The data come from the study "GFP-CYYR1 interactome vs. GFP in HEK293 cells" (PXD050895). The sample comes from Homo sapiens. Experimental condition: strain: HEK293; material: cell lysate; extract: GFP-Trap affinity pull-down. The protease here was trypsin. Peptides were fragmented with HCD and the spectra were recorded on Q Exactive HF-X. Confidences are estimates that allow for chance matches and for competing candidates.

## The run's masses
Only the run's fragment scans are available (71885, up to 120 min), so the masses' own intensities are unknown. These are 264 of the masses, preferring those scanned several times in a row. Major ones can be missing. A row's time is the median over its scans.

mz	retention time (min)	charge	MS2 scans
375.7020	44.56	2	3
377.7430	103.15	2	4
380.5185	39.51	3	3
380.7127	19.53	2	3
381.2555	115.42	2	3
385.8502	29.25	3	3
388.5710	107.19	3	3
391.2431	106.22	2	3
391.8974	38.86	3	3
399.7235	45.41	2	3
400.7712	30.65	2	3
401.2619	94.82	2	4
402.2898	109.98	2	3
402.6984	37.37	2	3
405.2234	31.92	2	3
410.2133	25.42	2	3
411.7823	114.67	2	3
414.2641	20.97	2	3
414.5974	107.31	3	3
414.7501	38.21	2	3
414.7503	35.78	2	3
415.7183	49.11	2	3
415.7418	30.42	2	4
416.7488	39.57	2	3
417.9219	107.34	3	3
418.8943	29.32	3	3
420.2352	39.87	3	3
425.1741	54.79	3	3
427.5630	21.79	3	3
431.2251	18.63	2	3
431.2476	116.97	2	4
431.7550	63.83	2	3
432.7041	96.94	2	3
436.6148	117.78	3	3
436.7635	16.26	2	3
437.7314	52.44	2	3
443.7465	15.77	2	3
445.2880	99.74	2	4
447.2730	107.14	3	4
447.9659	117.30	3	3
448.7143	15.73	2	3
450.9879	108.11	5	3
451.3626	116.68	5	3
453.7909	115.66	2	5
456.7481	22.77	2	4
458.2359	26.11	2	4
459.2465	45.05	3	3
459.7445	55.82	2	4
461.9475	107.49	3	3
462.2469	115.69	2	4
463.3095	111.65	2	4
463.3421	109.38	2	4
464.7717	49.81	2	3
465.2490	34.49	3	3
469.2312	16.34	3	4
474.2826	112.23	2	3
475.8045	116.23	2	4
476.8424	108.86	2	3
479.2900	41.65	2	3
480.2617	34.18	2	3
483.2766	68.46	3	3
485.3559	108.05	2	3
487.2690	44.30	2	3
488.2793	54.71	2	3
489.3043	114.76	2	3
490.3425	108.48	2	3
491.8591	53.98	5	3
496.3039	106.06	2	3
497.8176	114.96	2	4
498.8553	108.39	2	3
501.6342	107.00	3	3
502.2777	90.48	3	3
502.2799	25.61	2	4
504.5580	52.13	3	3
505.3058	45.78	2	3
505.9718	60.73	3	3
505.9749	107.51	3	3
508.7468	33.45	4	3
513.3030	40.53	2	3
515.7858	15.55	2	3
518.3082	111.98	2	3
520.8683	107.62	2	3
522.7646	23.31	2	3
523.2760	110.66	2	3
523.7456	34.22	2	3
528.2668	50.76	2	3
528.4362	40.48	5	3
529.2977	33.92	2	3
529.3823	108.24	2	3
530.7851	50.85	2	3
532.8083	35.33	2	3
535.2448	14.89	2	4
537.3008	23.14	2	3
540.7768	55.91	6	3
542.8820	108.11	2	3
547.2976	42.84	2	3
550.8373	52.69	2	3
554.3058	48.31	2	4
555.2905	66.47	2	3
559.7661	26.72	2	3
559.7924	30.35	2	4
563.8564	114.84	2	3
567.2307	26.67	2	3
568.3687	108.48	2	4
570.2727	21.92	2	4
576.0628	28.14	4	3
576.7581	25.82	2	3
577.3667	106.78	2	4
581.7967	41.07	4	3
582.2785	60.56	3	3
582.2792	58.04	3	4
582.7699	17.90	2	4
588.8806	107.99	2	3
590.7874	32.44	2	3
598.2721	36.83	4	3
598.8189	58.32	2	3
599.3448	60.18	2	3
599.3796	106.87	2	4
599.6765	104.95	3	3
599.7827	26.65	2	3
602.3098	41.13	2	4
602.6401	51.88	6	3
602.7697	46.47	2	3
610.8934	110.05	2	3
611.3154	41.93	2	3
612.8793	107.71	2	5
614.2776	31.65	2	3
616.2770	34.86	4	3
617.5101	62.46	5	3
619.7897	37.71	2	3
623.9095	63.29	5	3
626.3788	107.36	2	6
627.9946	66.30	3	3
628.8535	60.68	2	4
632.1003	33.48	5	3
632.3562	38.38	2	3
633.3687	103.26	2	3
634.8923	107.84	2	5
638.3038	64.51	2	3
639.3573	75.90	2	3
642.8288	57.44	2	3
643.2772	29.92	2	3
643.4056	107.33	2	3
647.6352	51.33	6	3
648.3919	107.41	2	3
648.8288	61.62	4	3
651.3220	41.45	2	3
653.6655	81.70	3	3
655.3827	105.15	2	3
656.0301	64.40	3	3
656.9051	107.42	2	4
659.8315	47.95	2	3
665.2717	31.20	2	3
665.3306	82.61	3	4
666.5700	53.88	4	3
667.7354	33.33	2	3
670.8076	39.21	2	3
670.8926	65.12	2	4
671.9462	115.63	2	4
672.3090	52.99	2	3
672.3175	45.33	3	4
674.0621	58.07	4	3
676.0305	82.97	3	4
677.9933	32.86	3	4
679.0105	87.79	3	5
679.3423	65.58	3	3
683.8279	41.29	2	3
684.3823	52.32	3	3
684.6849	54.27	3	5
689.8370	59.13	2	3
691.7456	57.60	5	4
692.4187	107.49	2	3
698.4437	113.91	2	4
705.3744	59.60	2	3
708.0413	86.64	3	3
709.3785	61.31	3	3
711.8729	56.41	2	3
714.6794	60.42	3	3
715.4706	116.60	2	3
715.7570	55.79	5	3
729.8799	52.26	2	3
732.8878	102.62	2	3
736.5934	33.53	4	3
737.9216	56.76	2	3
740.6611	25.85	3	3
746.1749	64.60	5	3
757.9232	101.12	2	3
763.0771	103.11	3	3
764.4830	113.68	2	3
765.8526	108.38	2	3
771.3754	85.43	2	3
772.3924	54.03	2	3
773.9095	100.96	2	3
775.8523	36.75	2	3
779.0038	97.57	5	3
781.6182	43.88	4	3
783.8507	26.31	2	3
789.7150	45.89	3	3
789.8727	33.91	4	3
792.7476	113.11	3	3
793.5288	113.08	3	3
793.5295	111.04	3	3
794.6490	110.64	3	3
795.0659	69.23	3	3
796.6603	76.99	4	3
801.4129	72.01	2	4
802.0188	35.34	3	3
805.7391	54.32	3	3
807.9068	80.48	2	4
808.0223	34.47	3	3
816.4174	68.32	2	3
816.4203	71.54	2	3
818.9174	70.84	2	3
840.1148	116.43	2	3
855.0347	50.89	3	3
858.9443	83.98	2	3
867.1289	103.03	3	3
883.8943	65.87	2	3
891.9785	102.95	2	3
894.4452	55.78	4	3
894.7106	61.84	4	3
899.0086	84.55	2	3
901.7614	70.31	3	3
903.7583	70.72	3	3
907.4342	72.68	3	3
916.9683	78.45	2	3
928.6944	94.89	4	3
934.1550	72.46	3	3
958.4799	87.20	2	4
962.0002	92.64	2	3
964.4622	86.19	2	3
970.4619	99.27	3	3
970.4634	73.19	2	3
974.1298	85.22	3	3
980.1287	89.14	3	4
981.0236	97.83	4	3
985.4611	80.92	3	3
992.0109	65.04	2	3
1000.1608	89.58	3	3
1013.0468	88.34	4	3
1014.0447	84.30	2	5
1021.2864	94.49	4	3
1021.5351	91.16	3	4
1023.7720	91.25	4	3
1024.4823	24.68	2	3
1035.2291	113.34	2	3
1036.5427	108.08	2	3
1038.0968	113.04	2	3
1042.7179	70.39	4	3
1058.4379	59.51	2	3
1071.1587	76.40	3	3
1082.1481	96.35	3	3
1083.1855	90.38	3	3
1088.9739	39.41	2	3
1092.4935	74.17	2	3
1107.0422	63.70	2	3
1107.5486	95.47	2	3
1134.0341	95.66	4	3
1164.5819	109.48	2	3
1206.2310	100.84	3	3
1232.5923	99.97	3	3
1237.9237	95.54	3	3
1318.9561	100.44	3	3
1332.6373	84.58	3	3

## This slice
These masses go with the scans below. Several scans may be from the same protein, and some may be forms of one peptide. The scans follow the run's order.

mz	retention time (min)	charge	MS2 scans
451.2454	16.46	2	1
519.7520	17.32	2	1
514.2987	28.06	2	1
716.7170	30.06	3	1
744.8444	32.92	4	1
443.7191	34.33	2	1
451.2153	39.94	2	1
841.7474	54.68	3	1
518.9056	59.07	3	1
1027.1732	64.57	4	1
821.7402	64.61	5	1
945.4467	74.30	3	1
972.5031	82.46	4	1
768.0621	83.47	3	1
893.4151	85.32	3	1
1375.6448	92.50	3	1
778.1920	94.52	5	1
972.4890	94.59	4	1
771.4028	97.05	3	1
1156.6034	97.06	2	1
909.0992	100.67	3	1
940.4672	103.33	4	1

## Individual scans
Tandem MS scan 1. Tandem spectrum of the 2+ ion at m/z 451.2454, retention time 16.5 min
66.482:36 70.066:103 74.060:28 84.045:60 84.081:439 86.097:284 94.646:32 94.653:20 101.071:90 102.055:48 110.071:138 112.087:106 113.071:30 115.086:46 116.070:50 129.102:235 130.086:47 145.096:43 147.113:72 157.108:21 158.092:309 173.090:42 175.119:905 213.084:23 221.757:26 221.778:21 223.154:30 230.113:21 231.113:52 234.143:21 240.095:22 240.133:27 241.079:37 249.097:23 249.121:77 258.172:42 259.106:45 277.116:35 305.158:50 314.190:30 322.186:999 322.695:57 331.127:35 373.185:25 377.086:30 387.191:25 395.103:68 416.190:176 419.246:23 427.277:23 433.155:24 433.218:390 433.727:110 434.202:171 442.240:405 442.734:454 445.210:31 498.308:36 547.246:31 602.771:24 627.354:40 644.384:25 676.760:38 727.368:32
Putative peptide: not identified

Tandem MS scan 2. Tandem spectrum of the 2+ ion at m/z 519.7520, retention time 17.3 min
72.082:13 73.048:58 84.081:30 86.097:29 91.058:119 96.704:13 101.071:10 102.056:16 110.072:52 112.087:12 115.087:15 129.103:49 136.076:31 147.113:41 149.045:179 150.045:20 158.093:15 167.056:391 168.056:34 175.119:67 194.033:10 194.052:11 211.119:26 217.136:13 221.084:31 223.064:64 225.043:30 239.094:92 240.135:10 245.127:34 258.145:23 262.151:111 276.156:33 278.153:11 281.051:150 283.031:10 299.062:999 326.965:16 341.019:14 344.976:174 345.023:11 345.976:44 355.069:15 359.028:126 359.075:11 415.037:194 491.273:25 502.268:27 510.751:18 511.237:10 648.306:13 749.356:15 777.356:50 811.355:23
Putative peptide: AREGSFESR (confidence 0.90)
From: 1-phosphatidylinositol 4,5-bisphosphate phosphodiesterase gamma-1 (PLCG1, P19174)
Interpreted peaks:
102.056 → imm E
112.087 → imm R-NH3
158.093 → y1-NH3
175.119 → y1
211.119 → b2-NH3
245.127 → y2-NH3
262.151 → y2
510.751 → p-H2O^2+
511.237 → p-NH3^2+
648.306 → b6
749.356 → a7
777.356 → b7
811.355 → y7

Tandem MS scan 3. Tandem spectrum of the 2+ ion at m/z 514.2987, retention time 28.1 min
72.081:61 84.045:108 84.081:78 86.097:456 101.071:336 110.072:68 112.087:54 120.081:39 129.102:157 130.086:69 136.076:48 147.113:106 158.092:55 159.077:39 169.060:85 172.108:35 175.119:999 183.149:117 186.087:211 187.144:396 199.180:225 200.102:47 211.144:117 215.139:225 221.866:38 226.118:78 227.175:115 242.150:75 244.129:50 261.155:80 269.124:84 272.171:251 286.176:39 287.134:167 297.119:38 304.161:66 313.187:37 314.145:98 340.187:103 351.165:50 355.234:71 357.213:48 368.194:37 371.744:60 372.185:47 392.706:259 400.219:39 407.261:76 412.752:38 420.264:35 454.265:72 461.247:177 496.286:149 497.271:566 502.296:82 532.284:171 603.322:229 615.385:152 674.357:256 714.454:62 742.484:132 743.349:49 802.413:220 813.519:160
Putative peptide: ANQVLLQNK (confidence 0.99)
From: BRCA1-associated protein (BRAP, Q7Z569)
Interpreted peaks:
72.081 → imm V
84.045 → imm Q-NH3
84.081 → imm K-NH3
86.097 → imm L/I
101.071 → imm Q
129.102 → y1-H2O
130.086 → y1-NH3
147.113 → y1
158.092 → a2
169.060 → b2-NH3
186.087 → b2
244.129 → y2-NH3
261.155 → y2
297.119 → b3-NH3
314.145 → b3
372.185 → y3-NH3
502.296 → y4
615.385 → y5
714.454 → y6
Probable second peptide in the scan: TIAPALVSKK/2 at m/z 514.33, with b2 215.139, b3 286.176, b5 454.265, y7 742.484, y8 813.519

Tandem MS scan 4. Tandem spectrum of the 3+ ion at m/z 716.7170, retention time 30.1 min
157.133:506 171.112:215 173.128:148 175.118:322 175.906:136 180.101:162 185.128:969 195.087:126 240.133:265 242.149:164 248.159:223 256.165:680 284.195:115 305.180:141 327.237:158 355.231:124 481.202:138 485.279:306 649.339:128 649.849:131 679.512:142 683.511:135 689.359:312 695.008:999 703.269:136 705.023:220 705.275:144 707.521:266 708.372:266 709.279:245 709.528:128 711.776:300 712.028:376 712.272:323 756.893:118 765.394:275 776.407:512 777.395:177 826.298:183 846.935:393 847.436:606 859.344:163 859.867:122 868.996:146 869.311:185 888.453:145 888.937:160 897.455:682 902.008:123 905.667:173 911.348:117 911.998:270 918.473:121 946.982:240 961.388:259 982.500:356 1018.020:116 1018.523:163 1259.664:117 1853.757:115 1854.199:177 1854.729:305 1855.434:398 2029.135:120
Putative peptide: LAAVTYNGVDNNKNKGQLTK (confidence 0.90)
From: Septin-7 (SEPTIN7, Q16181)
Interpreted peaks:
157.133 → a2
185.128 → b2
242.149 → int. AAV
248.159 → y2
256.165 → b3
327.237 → a4
355.231 → b4
485.279 → int. NKNK
708.372 → y13^2+
756.893 → y14-NH3^2+
765.394 → y14^2+
846.935 → y15^2+
847.436 → y15^2+ isotope
888.453 → y16-H2O^2+
888.937 → y16-NH3^2+
897.455 → y16^2+
946.982 → y17^2+
982.500 → y18^2+
1018.020 → y19^2+
1018.523 → y19^2+ isotope
1259.664 → y11

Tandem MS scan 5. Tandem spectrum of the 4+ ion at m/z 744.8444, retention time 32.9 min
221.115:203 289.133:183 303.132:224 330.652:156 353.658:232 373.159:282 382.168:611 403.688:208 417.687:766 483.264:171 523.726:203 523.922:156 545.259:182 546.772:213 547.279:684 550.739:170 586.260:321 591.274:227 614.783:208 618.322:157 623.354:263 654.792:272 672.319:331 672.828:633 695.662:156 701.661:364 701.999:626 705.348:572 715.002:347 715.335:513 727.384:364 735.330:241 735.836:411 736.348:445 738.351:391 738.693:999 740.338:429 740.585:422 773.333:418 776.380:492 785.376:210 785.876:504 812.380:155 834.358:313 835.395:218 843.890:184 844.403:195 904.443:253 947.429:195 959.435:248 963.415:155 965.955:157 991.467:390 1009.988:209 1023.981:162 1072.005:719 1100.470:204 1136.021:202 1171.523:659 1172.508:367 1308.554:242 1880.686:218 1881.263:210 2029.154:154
Putative peptide: HGAVCHTGAPDATLHTVHPDSVSSSYSSR (confidence 0.90)
From: Protein transport protein Sec16A (SEC16A, O15027)
Interpreted peaks:
303.132 → b6^2+
353.658 → b7^2+
373.159 → b12^3+
382.168 → b8^2+
417.687 → b9^2+
523.726 → b11^2+
523.922 → b16^3+
586.260 → y11^2+
654.792 → y12^2+
715.002 → y20^3+
715.335 → y20^3+ isotope
738.693 → y21^3+
740.338 → p-H2O^4+
740.585 → p-NH3^4+
773.333 → y7
785.376 → b16^2+
834.358 → b9
959.435 → y9
965.955 → y18^2+
1072.005 → y20^2+
1136.021 → y22^2+
1171.523 → y11

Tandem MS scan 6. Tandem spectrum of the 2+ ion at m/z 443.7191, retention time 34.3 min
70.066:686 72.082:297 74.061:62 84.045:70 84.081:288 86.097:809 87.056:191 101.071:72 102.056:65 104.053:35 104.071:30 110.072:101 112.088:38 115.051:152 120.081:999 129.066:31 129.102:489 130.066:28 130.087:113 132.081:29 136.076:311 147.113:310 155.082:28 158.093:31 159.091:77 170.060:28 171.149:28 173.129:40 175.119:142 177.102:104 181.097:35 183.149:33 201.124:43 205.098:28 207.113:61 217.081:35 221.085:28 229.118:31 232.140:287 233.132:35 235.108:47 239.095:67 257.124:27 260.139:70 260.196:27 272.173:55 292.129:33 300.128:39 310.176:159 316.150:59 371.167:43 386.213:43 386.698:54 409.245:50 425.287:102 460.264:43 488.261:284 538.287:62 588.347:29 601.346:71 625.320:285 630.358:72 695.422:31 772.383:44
Putative peptide: GGFSEVYK (confidence 0.99)
From: Serine/threonine-protein kinase tousled-like 2 (TLK2, Q86UE8) (or a close relative)
Interpreted peaks:
72.082 → imm V
84.045 → imm E-H2O
84.081 → imm K-NH3
87.056 → a2
102.056 → imm E
115.051 → b2
120.081 → imm F
129.102 → y1-H2O
130.087 → y1-NH3
136.076 → imm Y
147.113 → y1
292.129 → int. GFS
310.176 → y2
316.150 → int. SEV
386.698 → y6^2+
409.245 → y3
538.287 → y4
625.320 → y5
772.383 → y6

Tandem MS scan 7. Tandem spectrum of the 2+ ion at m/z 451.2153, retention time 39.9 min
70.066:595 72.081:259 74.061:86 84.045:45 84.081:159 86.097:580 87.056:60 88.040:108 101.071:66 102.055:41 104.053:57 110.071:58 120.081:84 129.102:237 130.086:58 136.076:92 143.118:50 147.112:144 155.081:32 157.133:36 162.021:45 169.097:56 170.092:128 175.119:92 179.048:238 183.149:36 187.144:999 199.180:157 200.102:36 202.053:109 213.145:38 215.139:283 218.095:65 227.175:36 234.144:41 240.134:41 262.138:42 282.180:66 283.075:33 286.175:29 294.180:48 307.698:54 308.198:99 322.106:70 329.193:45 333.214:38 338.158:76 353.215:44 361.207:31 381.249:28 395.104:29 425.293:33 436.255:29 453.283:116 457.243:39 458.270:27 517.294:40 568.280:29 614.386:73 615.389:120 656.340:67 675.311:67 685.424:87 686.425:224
Putative peptide: NMAQYFK (confidence 0.90)
From: 1-phosphatidylinositol 4,5-bisphosphate phosphodiesterase gamma-1 (PLCG1, P19174)
Interpreted peaks:
84.045 → imm Q-NH3
84.081 → imm K-NH3
87.056 → a1
101.071 → imm Q
104.053 → imm M
120.081 → imm F
129.102 → y1-H2O
130.086 → y1-NH3
136.076 → imm Y
147.112 → y1
218.095 → a2
294.180 → y2
457.243 → y3
568.280 → y4-NH3
656.340 → y5
Probable second peptide in the scan: TIAPALVSK/2 at m/z 450.28, with b2 215.139, y2 234.144, b3 286.175, y3 333.214, y6 614.386, y7 685.424

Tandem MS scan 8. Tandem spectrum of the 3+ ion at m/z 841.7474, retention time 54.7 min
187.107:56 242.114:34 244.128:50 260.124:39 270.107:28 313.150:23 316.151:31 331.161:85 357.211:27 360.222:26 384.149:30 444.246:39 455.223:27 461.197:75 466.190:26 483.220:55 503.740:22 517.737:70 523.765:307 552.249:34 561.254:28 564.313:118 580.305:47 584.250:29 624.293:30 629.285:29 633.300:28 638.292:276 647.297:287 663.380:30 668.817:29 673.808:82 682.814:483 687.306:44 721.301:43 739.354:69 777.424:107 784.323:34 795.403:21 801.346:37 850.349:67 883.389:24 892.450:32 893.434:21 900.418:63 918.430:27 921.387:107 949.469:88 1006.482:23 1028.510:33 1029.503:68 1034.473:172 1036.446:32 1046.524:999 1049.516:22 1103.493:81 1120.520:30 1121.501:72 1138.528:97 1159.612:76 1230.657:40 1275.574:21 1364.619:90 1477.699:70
Putative peptide: unassigned

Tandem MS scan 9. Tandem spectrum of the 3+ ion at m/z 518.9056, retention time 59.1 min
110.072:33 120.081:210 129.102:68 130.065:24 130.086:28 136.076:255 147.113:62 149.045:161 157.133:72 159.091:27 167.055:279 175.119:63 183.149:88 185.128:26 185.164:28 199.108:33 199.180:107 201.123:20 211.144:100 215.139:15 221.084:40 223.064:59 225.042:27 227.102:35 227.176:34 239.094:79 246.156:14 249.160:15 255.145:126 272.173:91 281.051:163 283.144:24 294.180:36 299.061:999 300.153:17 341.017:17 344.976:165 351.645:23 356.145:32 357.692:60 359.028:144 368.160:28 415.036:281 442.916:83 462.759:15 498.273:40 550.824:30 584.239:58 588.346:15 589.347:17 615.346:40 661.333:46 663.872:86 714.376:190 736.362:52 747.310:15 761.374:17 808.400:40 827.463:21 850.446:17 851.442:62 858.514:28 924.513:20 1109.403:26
Putative peptide: SSHSNAYFYGFFK (confidence 0.99)
From: CAAX prenyl protease 1 homolog (ZMPSTE24, O75844)
Interpreted peaks:
110.072 → imm H
120.081 → imm F
129.102 → y1-H2O
130.086 → y1-NH3
136.076 → imm Y
147.113 → y1
294.180 → y2
498.273 → y4
584.239 → b6
661.333 → y5
747.310 → b7
808.400 → y6

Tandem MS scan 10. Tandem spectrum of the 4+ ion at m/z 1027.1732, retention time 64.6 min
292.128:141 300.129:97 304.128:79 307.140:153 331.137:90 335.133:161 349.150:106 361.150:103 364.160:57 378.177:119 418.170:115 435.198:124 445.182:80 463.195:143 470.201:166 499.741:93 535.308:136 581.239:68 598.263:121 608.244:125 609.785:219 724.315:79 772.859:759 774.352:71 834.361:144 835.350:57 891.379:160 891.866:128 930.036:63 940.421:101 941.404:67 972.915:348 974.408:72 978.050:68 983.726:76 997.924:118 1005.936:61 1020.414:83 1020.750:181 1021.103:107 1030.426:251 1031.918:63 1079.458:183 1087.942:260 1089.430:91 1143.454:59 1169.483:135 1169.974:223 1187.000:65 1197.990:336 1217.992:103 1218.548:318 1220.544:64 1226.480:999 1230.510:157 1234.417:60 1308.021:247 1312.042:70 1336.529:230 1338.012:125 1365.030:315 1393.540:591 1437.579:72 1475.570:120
Putative peptide: SGWSSQSDYYASYYSSQYDYGDPGHWDRYHYSAR with an M+1 precursor (confidence 0.90)
From: Protein transport protein Sec16A (SEC16A, O15027)
Interpreted peaks:
331.137 → b3
418.170 → b4
772.859 → y12^2+
940.421 → y15^2+
997.924 → y16^2+
1079.458 → y17^2+
1187.000 → y19^2+
1230.510 → y20^2+
1312.042 → y21^2+

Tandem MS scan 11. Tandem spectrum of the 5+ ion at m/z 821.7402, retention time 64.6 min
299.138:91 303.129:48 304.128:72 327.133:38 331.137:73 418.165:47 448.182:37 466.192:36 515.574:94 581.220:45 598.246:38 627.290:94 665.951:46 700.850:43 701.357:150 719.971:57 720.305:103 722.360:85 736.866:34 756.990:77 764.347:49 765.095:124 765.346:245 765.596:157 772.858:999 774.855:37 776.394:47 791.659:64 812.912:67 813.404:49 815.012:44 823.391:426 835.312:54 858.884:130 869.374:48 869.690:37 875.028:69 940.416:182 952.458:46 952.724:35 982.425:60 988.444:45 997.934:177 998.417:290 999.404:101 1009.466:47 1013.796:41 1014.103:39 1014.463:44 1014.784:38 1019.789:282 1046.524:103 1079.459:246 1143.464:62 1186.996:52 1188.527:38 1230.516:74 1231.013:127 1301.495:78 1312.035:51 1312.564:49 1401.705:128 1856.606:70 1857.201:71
Putative peptide: SGWSSQSDYYASYYSSQYDYGDPGHWDRYHYSAR (confidence 0.90)
From: Protein transport protein Sec16A (SEC16A, O15027)
Interpreted peaks:
299.138 → int. YY-CO
303.129 → int. SSQ
327.133 → int. YY
331.137 → b3
418.165 → b4
466.192 → int. YSSQ
515.574 → y12^3+
627.290 → y9^2+
719.971 → y17^3+
720.305 → b7
764.347 → y12-NH3^2+
772.858 → y12^2+
791.659 → y19^3+
835.312 → b8
858.884 → y14^2+
875.028 → y21^3+
940.416 → y15^2+
952.458 → y7
997.934 → y16^2+
1079.459 → y17^2+
1143.464 → y18^2+
1186.996 → y19^2+
1230.516 → y20^2+
1231.013 → y20^2+ isotope
1301.495 → b12-H2O
1312.035 → y21^2+

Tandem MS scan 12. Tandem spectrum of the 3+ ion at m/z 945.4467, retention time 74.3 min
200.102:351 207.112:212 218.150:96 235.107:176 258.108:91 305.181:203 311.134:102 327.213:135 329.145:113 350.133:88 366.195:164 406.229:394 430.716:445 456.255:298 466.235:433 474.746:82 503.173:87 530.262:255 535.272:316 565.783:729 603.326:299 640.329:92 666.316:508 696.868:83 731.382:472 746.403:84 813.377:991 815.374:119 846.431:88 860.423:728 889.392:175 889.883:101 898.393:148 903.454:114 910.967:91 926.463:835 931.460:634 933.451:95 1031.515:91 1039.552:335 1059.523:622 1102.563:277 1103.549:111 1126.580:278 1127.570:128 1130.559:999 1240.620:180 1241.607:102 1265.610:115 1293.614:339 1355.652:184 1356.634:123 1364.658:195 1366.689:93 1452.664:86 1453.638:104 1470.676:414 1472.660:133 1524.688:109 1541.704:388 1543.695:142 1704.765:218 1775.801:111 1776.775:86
Putative peptide: RAVEFQEAQAYADDNSLLFMETSAK (confidence 0.99)
From: Ras-related protein Rab-5C (RAB5C, P51148)
Interpreted peaks:
200.102 → int. AQ
207.112 → int. AY-CO
218.150 → y2
235.107 → int. AY
258.108 → int. QE
305.181 → y3
311.134 → int. QEA-H2O
327.213 → b3
329.145 → int. QEA
350.133 → int. YAD
366.195 → b6^2+
406.229 → y4
430.716 → b7^2+
456.255 → b4
466.235 → b8^2+
530.262 → b9^2+
535.272 → y5
565.783 → b10^2+
603.326 → b5
666.316 → y6
731.382 → b6
813.377 → y7
860.423 → b7
889.392 → b16-H2O^2+
889.883 → b16-NH3^2+
898.393 → b16^2+
926.463 → y8
931.460 → b8
1039.552 → y9
1059.523 → b9
1102.563 → a10
1126.580 → y10
1130.559 → b10
1240.620 → y11
1293.614 → b11
1355.652 → y12
1364.658 → b12
1452.664 → y13-H2O
1453.638 → y13-NH3
1470.676 → y13
1524.688 → y14-NH3
1541.704 → y14
1704.765 → y15
1775.801 → y16

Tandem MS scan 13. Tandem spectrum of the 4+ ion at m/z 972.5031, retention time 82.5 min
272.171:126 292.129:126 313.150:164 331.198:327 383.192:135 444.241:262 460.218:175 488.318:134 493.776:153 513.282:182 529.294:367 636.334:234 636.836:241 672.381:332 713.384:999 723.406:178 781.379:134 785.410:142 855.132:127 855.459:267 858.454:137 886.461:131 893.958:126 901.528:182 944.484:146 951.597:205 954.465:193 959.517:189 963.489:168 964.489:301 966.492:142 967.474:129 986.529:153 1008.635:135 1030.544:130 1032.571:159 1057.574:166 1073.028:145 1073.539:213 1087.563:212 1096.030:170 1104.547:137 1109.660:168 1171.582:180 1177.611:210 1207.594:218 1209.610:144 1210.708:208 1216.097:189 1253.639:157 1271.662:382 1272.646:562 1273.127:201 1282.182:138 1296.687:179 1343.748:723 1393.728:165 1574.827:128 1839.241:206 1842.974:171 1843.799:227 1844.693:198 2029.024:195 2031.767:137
Putative peptide: RVEQPLYGLDGSAAKEATEEQSALPTLMSVMLAKPR (confidence 0.90)
From: Serine/threonine-protein kinase tousled-like 2 (TLK2, Q86UE8)
Interpreted peaks:
272.171 → y2
513.282 → b4
672.381 → y12^2+
723.406 → b6
886.461 → b7
901.528 → y8
944.484 → y27^3+
1032.571 → y9
1073.028 → b20^2+
1073.539 → b20^2+ isotope
1171.582 → b22-H2O^2+
1207.594 → b23-NH3^2+
1216.097 → b23^2+
1272.646 → b24^2+
1343.748 → y12

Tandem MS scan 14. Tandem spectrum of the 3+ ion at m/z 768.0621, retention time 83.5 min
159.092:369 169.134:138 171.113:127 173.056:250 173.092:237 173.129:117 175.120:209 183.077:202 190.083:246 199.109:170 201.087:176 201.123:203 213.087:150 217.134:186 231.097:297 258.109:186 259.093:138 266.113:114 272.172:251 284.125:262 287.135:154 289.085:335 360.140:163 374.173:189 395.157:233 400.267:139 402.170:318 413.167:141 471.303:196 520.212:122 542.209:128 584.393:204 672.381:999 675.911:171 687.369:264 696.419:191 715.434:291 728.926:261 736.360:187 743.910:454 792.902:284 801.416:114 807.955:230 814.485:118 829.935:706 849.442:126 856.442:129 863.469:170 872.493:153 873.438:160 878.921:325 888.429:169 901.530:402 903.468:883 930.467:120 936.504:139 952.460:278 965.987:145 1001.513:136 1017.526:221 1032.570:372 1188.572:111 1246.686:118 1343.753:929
Relative to scan 13, the neutral mass is about 1584.82 Da lighter. Recurring here: that scan's y2, y8, y9, y12 and y12^2+.
Putative peptide: EATEEQSALPTLMSVMLAKPR (confidence 0.99)
From: Serine/threonine-protein kinase tousled-like 2 (TLK2, Q86UE8)
Interpreted peaks:
173.092 → a2
175.120 → y1
183.077 → b2-H2O
201.087 → b2
272.172 → y2
284.125 → b3-H2O
287.135 → int. QSA
360.140 → int. TEE
400.267 → y3
413.167 → b4-H2O
471.303 → y4
542.209 → b5-H2O
584.393 → y5
672.381 → y12^2+
715.434 → y6
728.926 → y13^2+
807.955 → y15^2+
863.469 → y16-NH3^2+
901.530 → y8
936.504 → y17^2+
1032.570 → y9
1246.686 → y11
1343.753 → y12

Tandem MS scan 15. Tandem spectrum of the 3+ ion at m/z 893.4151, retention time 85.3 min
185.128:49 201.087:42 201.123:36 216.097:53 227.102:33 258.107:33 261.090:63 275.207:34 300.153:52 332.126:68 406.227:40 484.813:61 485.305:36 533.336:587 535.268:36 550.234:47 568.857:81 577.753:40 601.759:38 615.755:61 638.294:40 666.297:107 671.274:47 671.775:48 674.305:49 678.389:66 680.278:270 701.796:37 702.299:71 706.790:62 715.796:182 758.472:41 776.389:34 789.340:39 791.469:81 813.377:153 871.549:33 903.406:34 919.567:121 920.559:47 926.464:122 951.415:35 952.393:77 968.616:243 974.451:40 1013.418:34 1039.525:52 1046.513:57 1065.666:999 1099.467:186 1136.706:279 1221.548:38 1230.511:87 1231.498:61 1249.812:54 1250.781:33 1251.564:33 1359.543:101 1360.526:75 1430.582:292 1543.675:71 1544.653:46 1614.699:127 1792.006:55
Against scan 12, this peptide measures about 156.09 Da lighter. Recurring here: scan 12's y4, y5, y7 and y8. Shifted by that mass: that scan's b4 to 300.153 (b3 here), b10 to 974.451 (b9 here).
Putative peptide: AVEFQEAQAYADDNSLLFMETSAK (confidence 0.90)
From: Ras-related protein Rab-5C (RAB5C, P51148)
Interpreted peaks:
201.123 → y2-NH3
300.153 → b3
406.227 → y4
535.268 → y5
813.377 → y7
903.406 → b8
926.464 → y8
974.451 → b9

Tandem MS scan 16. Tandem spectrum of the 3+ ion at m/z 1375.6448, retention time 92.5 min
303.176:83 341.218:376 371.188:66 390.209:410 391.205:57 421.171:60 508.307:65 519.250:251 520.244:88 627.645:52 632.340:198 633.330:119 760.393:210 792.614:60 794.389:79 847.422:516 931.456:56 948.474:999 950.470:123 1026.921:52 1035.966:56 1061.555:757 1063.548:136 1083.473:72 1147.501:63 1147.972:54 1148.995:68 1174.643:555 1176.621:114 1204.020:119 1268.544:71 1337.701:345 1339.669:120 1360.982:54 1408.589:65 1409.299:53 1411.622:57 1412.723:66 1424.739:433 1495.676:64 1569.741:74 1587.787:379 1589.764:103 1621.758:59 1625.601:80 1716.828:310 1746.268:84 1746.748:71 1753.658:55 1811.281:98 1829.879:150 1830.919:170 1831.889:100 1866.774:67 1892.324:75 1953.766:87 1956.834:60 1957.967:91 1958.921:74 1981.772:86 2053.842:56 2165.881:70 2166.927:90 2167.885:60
Putative peptide: IVQYECEGDTCQEEKIDALQLEYSYLLTSQLESQR (confidence 0.90)
From: BRCA1-associated protein (BRAP, Q7Z569)
Interpreted peaks:
303.176 → y2
341.218 → b3
390.209 → y3
421.171 → int. QYE
519.250 → y4
632.340 → y5
633.330 → b5
760.393 → y6
794.389 → y13^2+
847.422 → y7
931.456 → y8-NH3
948.474 → y8
1061.555 → y9
1174.643 → y10
1176.621 → y20-H2O^2+
1337.701 → y11
1424.739 → y12
1587.787 → y13
1621.758 → y28-H2O^2+
1716.828 → y14
1957.967 → y16

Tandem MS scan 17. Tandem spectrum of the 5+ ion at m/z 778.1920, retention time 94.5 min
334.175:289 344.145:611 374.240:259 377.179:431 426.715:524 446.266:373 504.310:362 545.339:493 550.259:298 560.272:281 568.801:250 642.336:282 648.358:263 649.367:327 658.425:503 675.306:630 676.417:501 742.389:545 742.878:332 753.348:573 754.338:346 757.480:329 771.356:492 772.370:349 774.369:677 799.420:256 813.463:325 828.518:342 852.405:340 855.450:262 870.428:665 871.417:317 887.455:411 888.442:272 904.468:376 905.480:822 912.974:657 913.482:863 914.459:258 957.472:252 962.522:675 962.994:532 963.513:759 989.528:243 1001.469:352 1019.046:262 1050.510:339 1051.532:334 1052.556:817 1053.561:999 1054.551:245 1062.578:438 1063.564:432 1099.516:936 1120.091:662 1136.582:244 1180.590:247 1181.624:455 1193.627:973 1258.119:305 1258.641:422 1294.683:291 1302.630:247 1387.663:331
Putative peptide: VQQEGQTVMLGNSEFDSLVDLISYYEKHPLYRK (confidence 0.90)
From: 1-phosphatidylinositol 4,5-bisphosphate phosphodiesterase gamma-1 (PLCG1, P19174)
Interpreted peaks:
676.417 → y5
742.389 → y11^2+
753.348 → b7-H2O
754.338 → b7-NH3
771.356 → b7
813.463 → y6
852.405 → b8-H2O
870.428 → b8
904.468 → y14-NH3^2+
912.974 → y14^2+
913.482 → y14^2+ isotope
962.522 → y15^2+
1001.469 → b9
1019.046 → y16^2+
1053.561 → y17-H2O^2+
1062.578 → y17^2+
1120.091 → y18^2+
1193.627 → y19^2+

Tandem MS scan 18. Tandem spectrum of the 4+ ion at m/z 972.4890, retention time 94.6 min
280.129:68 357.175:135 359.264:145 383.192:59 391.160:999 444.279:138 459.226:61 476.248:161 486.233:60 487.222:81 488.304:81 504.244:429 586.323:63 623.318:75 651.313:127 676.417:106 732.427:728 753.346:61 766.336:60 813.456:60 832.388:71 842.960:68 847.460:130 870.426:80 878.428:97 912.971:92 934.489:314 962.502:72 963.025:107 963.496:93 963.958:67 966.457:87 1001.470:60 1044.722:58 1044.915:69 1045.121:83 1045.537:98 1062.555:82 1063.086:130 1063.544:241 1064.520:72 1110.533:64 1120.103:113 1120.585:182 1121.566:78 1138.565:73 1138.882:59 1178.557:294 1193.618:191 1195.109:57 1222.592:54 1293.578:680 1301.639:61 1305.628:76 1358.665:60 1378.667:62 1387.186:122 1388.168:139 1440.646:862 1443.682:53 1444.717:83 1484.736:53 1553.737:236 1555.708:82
Same neutral mass as scan 17, in a different charge state and at about the same time. Shared peaks include scan 17's b9, y5, y6, y14^2+, y15^2+, y17^2+, y18^2+ and y19^2+.
Putative peptide: VQQEGQTVMLGNSEFDSLVDLISYYEKHPLYRK (confidence 0.90)
From: 1-phosphatidylinositol 4,5-bisphosphate phosphodiesterase gamma-1 (PLCG1, P19174)
Interpreted peaks:
676.417 → y5
753.346 → b7-H2O
813.456 → y6
870.426 → b8
912.971 → y14^2+
962.502 → y15^2+
1001.470 → b9
1062.555 → y17^2+
1120.103 → y18^2+
1193.618 → y19^2+
1301.639 → y21^2+
1358.665 → y22^2+
1378.667 → y23-NH3^2+
1387.186 → y23^2+

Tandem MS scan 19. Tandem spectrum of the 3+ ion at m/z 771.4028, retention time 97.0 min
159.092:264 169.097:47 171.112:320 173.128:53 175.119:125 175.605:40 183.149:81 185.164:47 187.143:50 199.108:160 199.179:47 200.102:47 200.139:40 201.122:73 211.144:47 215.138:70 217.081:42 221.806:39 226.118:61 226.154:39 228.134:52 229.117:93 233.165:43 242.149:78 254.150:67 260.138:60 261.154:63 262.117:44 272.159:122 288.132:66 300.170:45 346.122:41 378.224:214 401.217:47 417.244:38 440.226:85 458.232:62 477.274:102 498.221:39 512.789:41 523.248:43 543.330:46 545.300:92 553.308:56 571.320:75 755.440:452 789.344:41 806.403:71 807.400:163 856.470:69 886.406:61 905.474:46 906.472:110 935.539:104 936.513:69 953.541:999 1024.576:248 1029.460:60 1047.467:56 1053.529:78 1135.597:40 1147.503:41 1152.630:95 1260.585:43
Putative peptide: GLTWLMEDTLQAPTPLQIER (confidence 0.99)
From: 1-phosphatidylinositol 4,5-bisphosphate phosphodiesterase gamma-1 (PLCG1, P19174)
Interpreted peaks:
159.092 → imm W
169.097 → int. AP
171.112 → b2
175.119 → y1
183.149 → int. PL-CO
187.143 → int. LT-CO
199.108 → int. PT
200.102 → int. QA
211.144 → int. PL
215.138 → int. LT
217.081 → int. DT
242.149 → int. LQ
254.150 → b3-H2O
260.138 → int. TW-CO
272.159 → b3
288.132 → int. TW
300.170 → int. WL
346.122 → int. EDT
378.224 → y6^2+
401.217 → int. LTW
417.244 → y3
440.226 → b4-H2O
458.232 → b4
477.274 → y8^2+
512.789 → y9^2+
543.330 → a5
545.300 → y4
553.308 → b5-H2O
571.320 → b5
755.440 → y6
935.539 → y8-H2O
936.513 → y8-NH3
953.541 → y8
1024.576 → y9
1029.460 → b9-H2O
1047.467 → b9
1135.597 → y10-NH3
1152.630 → y10

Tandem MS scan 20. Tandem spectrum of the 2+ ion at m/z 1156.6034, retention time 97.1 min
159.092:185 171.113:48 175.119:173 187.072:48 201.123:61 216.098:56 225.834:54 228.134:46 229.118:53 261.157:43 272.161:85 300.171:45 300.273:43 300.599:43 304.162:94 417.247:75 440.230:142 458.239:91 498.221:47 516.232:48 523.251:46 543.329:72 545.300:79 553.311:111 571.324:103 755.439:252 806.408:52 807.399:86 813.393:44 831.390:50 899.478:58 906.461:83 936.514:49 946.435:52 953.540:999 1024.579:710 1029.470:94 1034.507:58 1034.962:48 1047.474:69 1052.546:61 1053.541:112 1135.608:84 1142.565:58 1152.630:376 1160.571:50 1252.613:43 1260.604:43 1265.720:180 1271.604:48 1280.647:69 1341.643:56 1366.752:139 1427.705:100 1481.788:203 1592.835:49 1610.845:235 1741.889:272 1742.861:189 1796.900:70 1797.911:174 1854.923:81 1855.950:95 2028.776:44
Same neutral mass as scan 19, at another charge and at about the same time. Recurring here: that scan's b9, y1, y3, y4, y6, y8, y9 and y10.
Putative peptide: GLTWLMEDTLQAPTPLQIER (confidence 0.99)
From: 1-phosphatidylinositol 4,5-bisphosphate phosphodiesterase gamma-1 (PLCG1, P19174)
Interpreted peaks:
159.092 → imm W
171.113 → b2
175.119 → y1
272.161 → b3
300.171 → int. WL
304.162 → y2
417.247 → y3
440.230 → b4-H2O
458.239 → b4
543.329 → a5
545.300 → y4
553.311 → b5-H2O
571.324 → b5
755.439 → y6
813.393 → b7-H2O
831.390 → b7
936.514 → y8-NH3
946.435 → b8
953.540 → y8
1024.579 → y9
1029.470 → b9-H2O
1047.474 → b9
1135.608 → y10-NH3
1142.565 → b10-H2O
1152.630 → y10
1160.571 → b10
1265.720 → y11
1271.604 → b11-NH3
1341.643 → b12-H2O
1366.752 → y12
1481.788 → y13
1592.835 → y14-H2O
1610.845 → y14
1741.889 → y15

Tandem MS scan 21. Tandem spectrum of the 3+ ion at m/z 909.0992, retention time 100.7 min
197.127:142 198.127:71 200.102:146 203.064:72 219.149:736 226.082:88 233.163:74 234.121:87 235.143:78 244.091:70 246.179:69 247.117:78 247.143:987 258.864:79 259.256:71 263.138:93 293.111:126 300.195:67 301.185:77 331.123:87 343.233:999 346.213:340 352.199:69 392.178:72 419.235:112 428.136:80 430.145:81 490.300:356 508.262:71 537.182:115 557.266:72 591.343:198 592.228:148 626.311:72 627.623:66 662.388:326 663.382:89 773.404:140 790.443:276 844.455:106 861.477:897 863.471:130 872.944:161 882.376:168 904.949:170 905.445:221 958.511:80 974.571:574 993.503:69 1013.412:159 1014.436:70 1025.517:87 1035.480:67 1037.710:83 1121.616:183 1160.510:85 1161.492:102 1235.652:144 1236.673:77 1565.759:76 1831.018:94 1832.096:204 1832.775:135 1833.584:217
Putative peptide: FVVYEEDMFSDQNFLAQATFPVK (confidence 0.99)
From: 1-phosphatidylinositol 4,5-bisphosphate phosphodiesterase gamma-1 (PLCG1, P19174)
Interpreted peaks:
197.127 → int. PV
200.102 → int. AQ
203.064 → int. SD
219.149 → a2
235.143 → int. VY-CO
244.091 → int. DQ
246.179 → y2
247.143 → b2
263.138 → int. VY
293.111 → int. YE
331.123 → int. SDQ
343.233 → y3
346.213 → b3
392.178 → int. VYE
490.300 → y4
537.182 → int. YEED
591.343 → y5
662.388 → y6
773.404 → y7-NH3
790.443 → y7
844.455 → y8-NH3
861.477 → y8
882.376 → b7
974.571 → y9
1013.412 → b8
1035.480 → y18-H2O^2+
1121.616 → y10
1160.510 → b9

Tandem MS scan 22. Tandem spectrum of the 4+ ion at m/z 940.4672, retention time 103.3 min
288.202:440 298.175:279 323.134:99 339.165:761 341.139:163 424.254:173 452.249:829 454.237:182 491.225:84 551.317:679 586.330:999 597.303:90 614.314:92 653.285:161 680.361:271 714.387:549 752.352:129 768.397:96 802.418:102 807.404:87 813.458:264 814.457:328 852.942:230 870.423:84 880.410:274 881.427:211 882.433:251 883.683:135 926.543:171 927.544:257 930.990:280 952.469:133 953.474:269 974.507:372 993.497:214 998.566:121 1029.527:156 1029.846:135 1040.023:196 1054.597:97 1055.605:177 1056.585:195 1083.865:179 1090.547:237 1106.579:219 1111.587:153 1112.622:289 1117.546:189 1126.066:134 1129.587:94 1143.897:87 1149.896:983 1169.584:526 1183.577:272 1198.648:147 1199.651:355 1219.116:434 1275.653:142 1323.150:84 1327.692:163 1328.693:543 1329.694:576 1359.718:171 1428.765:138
Compared with scan 18, the neutral mass is about 128.09 Da lighter. Shared peaks include scan 18's b8. Moved by the same mass, divided by the ion's charge: that scan's y19^2+ to 1129.587 (y18^2+ here), y23^2+ to 1323.150 (y22^2+ here).
Putative peptide: VQQEGQTVMLGNSEFDSLVDLISYYEKHPLYR (confidence 0.60); else other (confidence 0.40)
From: 1-phosphatidylinositol 4,5-bisphosphate phosphodiesterase gamma-1 (PLCG1, P19174), if the peptide is right
Interpreted peaks:
339.165 → b3-NH3
653.285 → b6-NH3
813.458 → y6
870.423 → b8
882.433 → y22^3+
883.683 → y30^4+
1129.587 → y18^2+
1323.150 → y22^2+

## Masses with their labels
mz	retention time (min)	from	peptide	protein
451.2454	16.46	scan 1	unassigned	-
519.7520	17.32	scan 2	AREGSFESR	PLCG1
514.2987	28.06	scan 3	ANQVLLQNK	BRAP
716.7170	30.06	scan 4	LAAVTYNGVDNNKNKGQLTK	SEPTIN7
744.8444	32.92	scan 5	HGAVCHTGAPDATLHTVHPDSVSSSYSSR	SEC16A
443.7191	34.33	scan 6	GGFSEVYK	TLK2 (or a close relative)
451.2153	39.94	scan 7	NMAQYFK	PLCG1
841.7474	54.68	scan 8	unassigned	-
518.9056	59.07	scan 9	SSHSNAYFYGFFK	ZMPSTE24
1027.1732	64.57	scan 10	SGWSSQSDYYASYYSSQYDYGDPGHWDRYHYSAR with an M+1 precursor	SEC16A
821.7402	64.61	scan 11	SGWSSQSDYYASYYSSQYDYGDPGHWDRYHYSAR	SEC16A
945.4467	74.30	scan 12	RAVEFQEAQAYADDNSLLFMETSAK	RAB5C
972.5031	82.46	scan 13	RVEQPLYGLDGSAAKEATEEQSALPTLMSVMLAKPR	TLK2
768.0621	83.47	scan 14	EATEEQSALPTLMSVMLAKPR	TLK2
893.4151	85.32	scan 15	AVEFQEAQAYADDNSLLFMETSAK	RAB5C
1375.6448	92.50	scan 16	IVQYECEGDTCQEEKIDALQLEYSYLLTSQLESQR	BRAP
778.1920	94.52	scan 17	VQQEGQTVMLGNSEFDSLVDLISYYEKHPLYRK	PLCG1
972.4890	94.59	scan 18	VQQEGQTVMLGNSEFDSLVDLISYYEKHPLYRK	PLCG1
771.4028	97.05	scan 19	GLTWLMEDTLQAPTPLQIER	PLCG1
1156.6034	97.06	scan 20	GLTWLMEDTLQAPTPLQIER	PLCG1
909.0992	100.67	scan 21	FVVYEEDMFSDQNFLAQATFPVK	PLCG1
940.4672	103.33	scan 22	VQQEGQTVMLGNSEFDSLVDLISYYEKHPLYR (uncertain)	PLCG1, if the peptide is right

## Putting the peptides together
- Scans 2, 7, 17, 18, 19, 20 and 21: 5 peptides of 1-phosphatidylinositol 4,5-bisphosphate phosphodiesterase gamma-1 (PLCG1, P19174). These scans cover residues 136-155, 424-430, 717-749, 1159-1181 and 1244-1252 of its 1290 residues. Scan 22 may belong here too.
- Scans 3 and 16: 2 peptides of BRCA1-associated protein (BRAP, Q7Z569). These scans cover residues 386-420 and 499-507 of its 592 residues.
- Scans 5, 10 and 11: 2 peptides of Protein transport protein Sec16A (SEC16A, O15027). These scans cover residues 500-528 and 1247-1280 of its 2357 residues.
- Scans 6, 13 and 14: 3 peptides of Serine/threonine-protein kinase tousled-like 2 (TLK2, Q86UE8). These scans cover residues 123-158 and 471-478 of its 772 residues. 1 of the peptides could also come from a close relative.
- Scans 12 and 15: 2 peptides of Ras-related protein Rab-5C (RAB5C, P51148). These scans cover residues 142-166 of its 216 residues.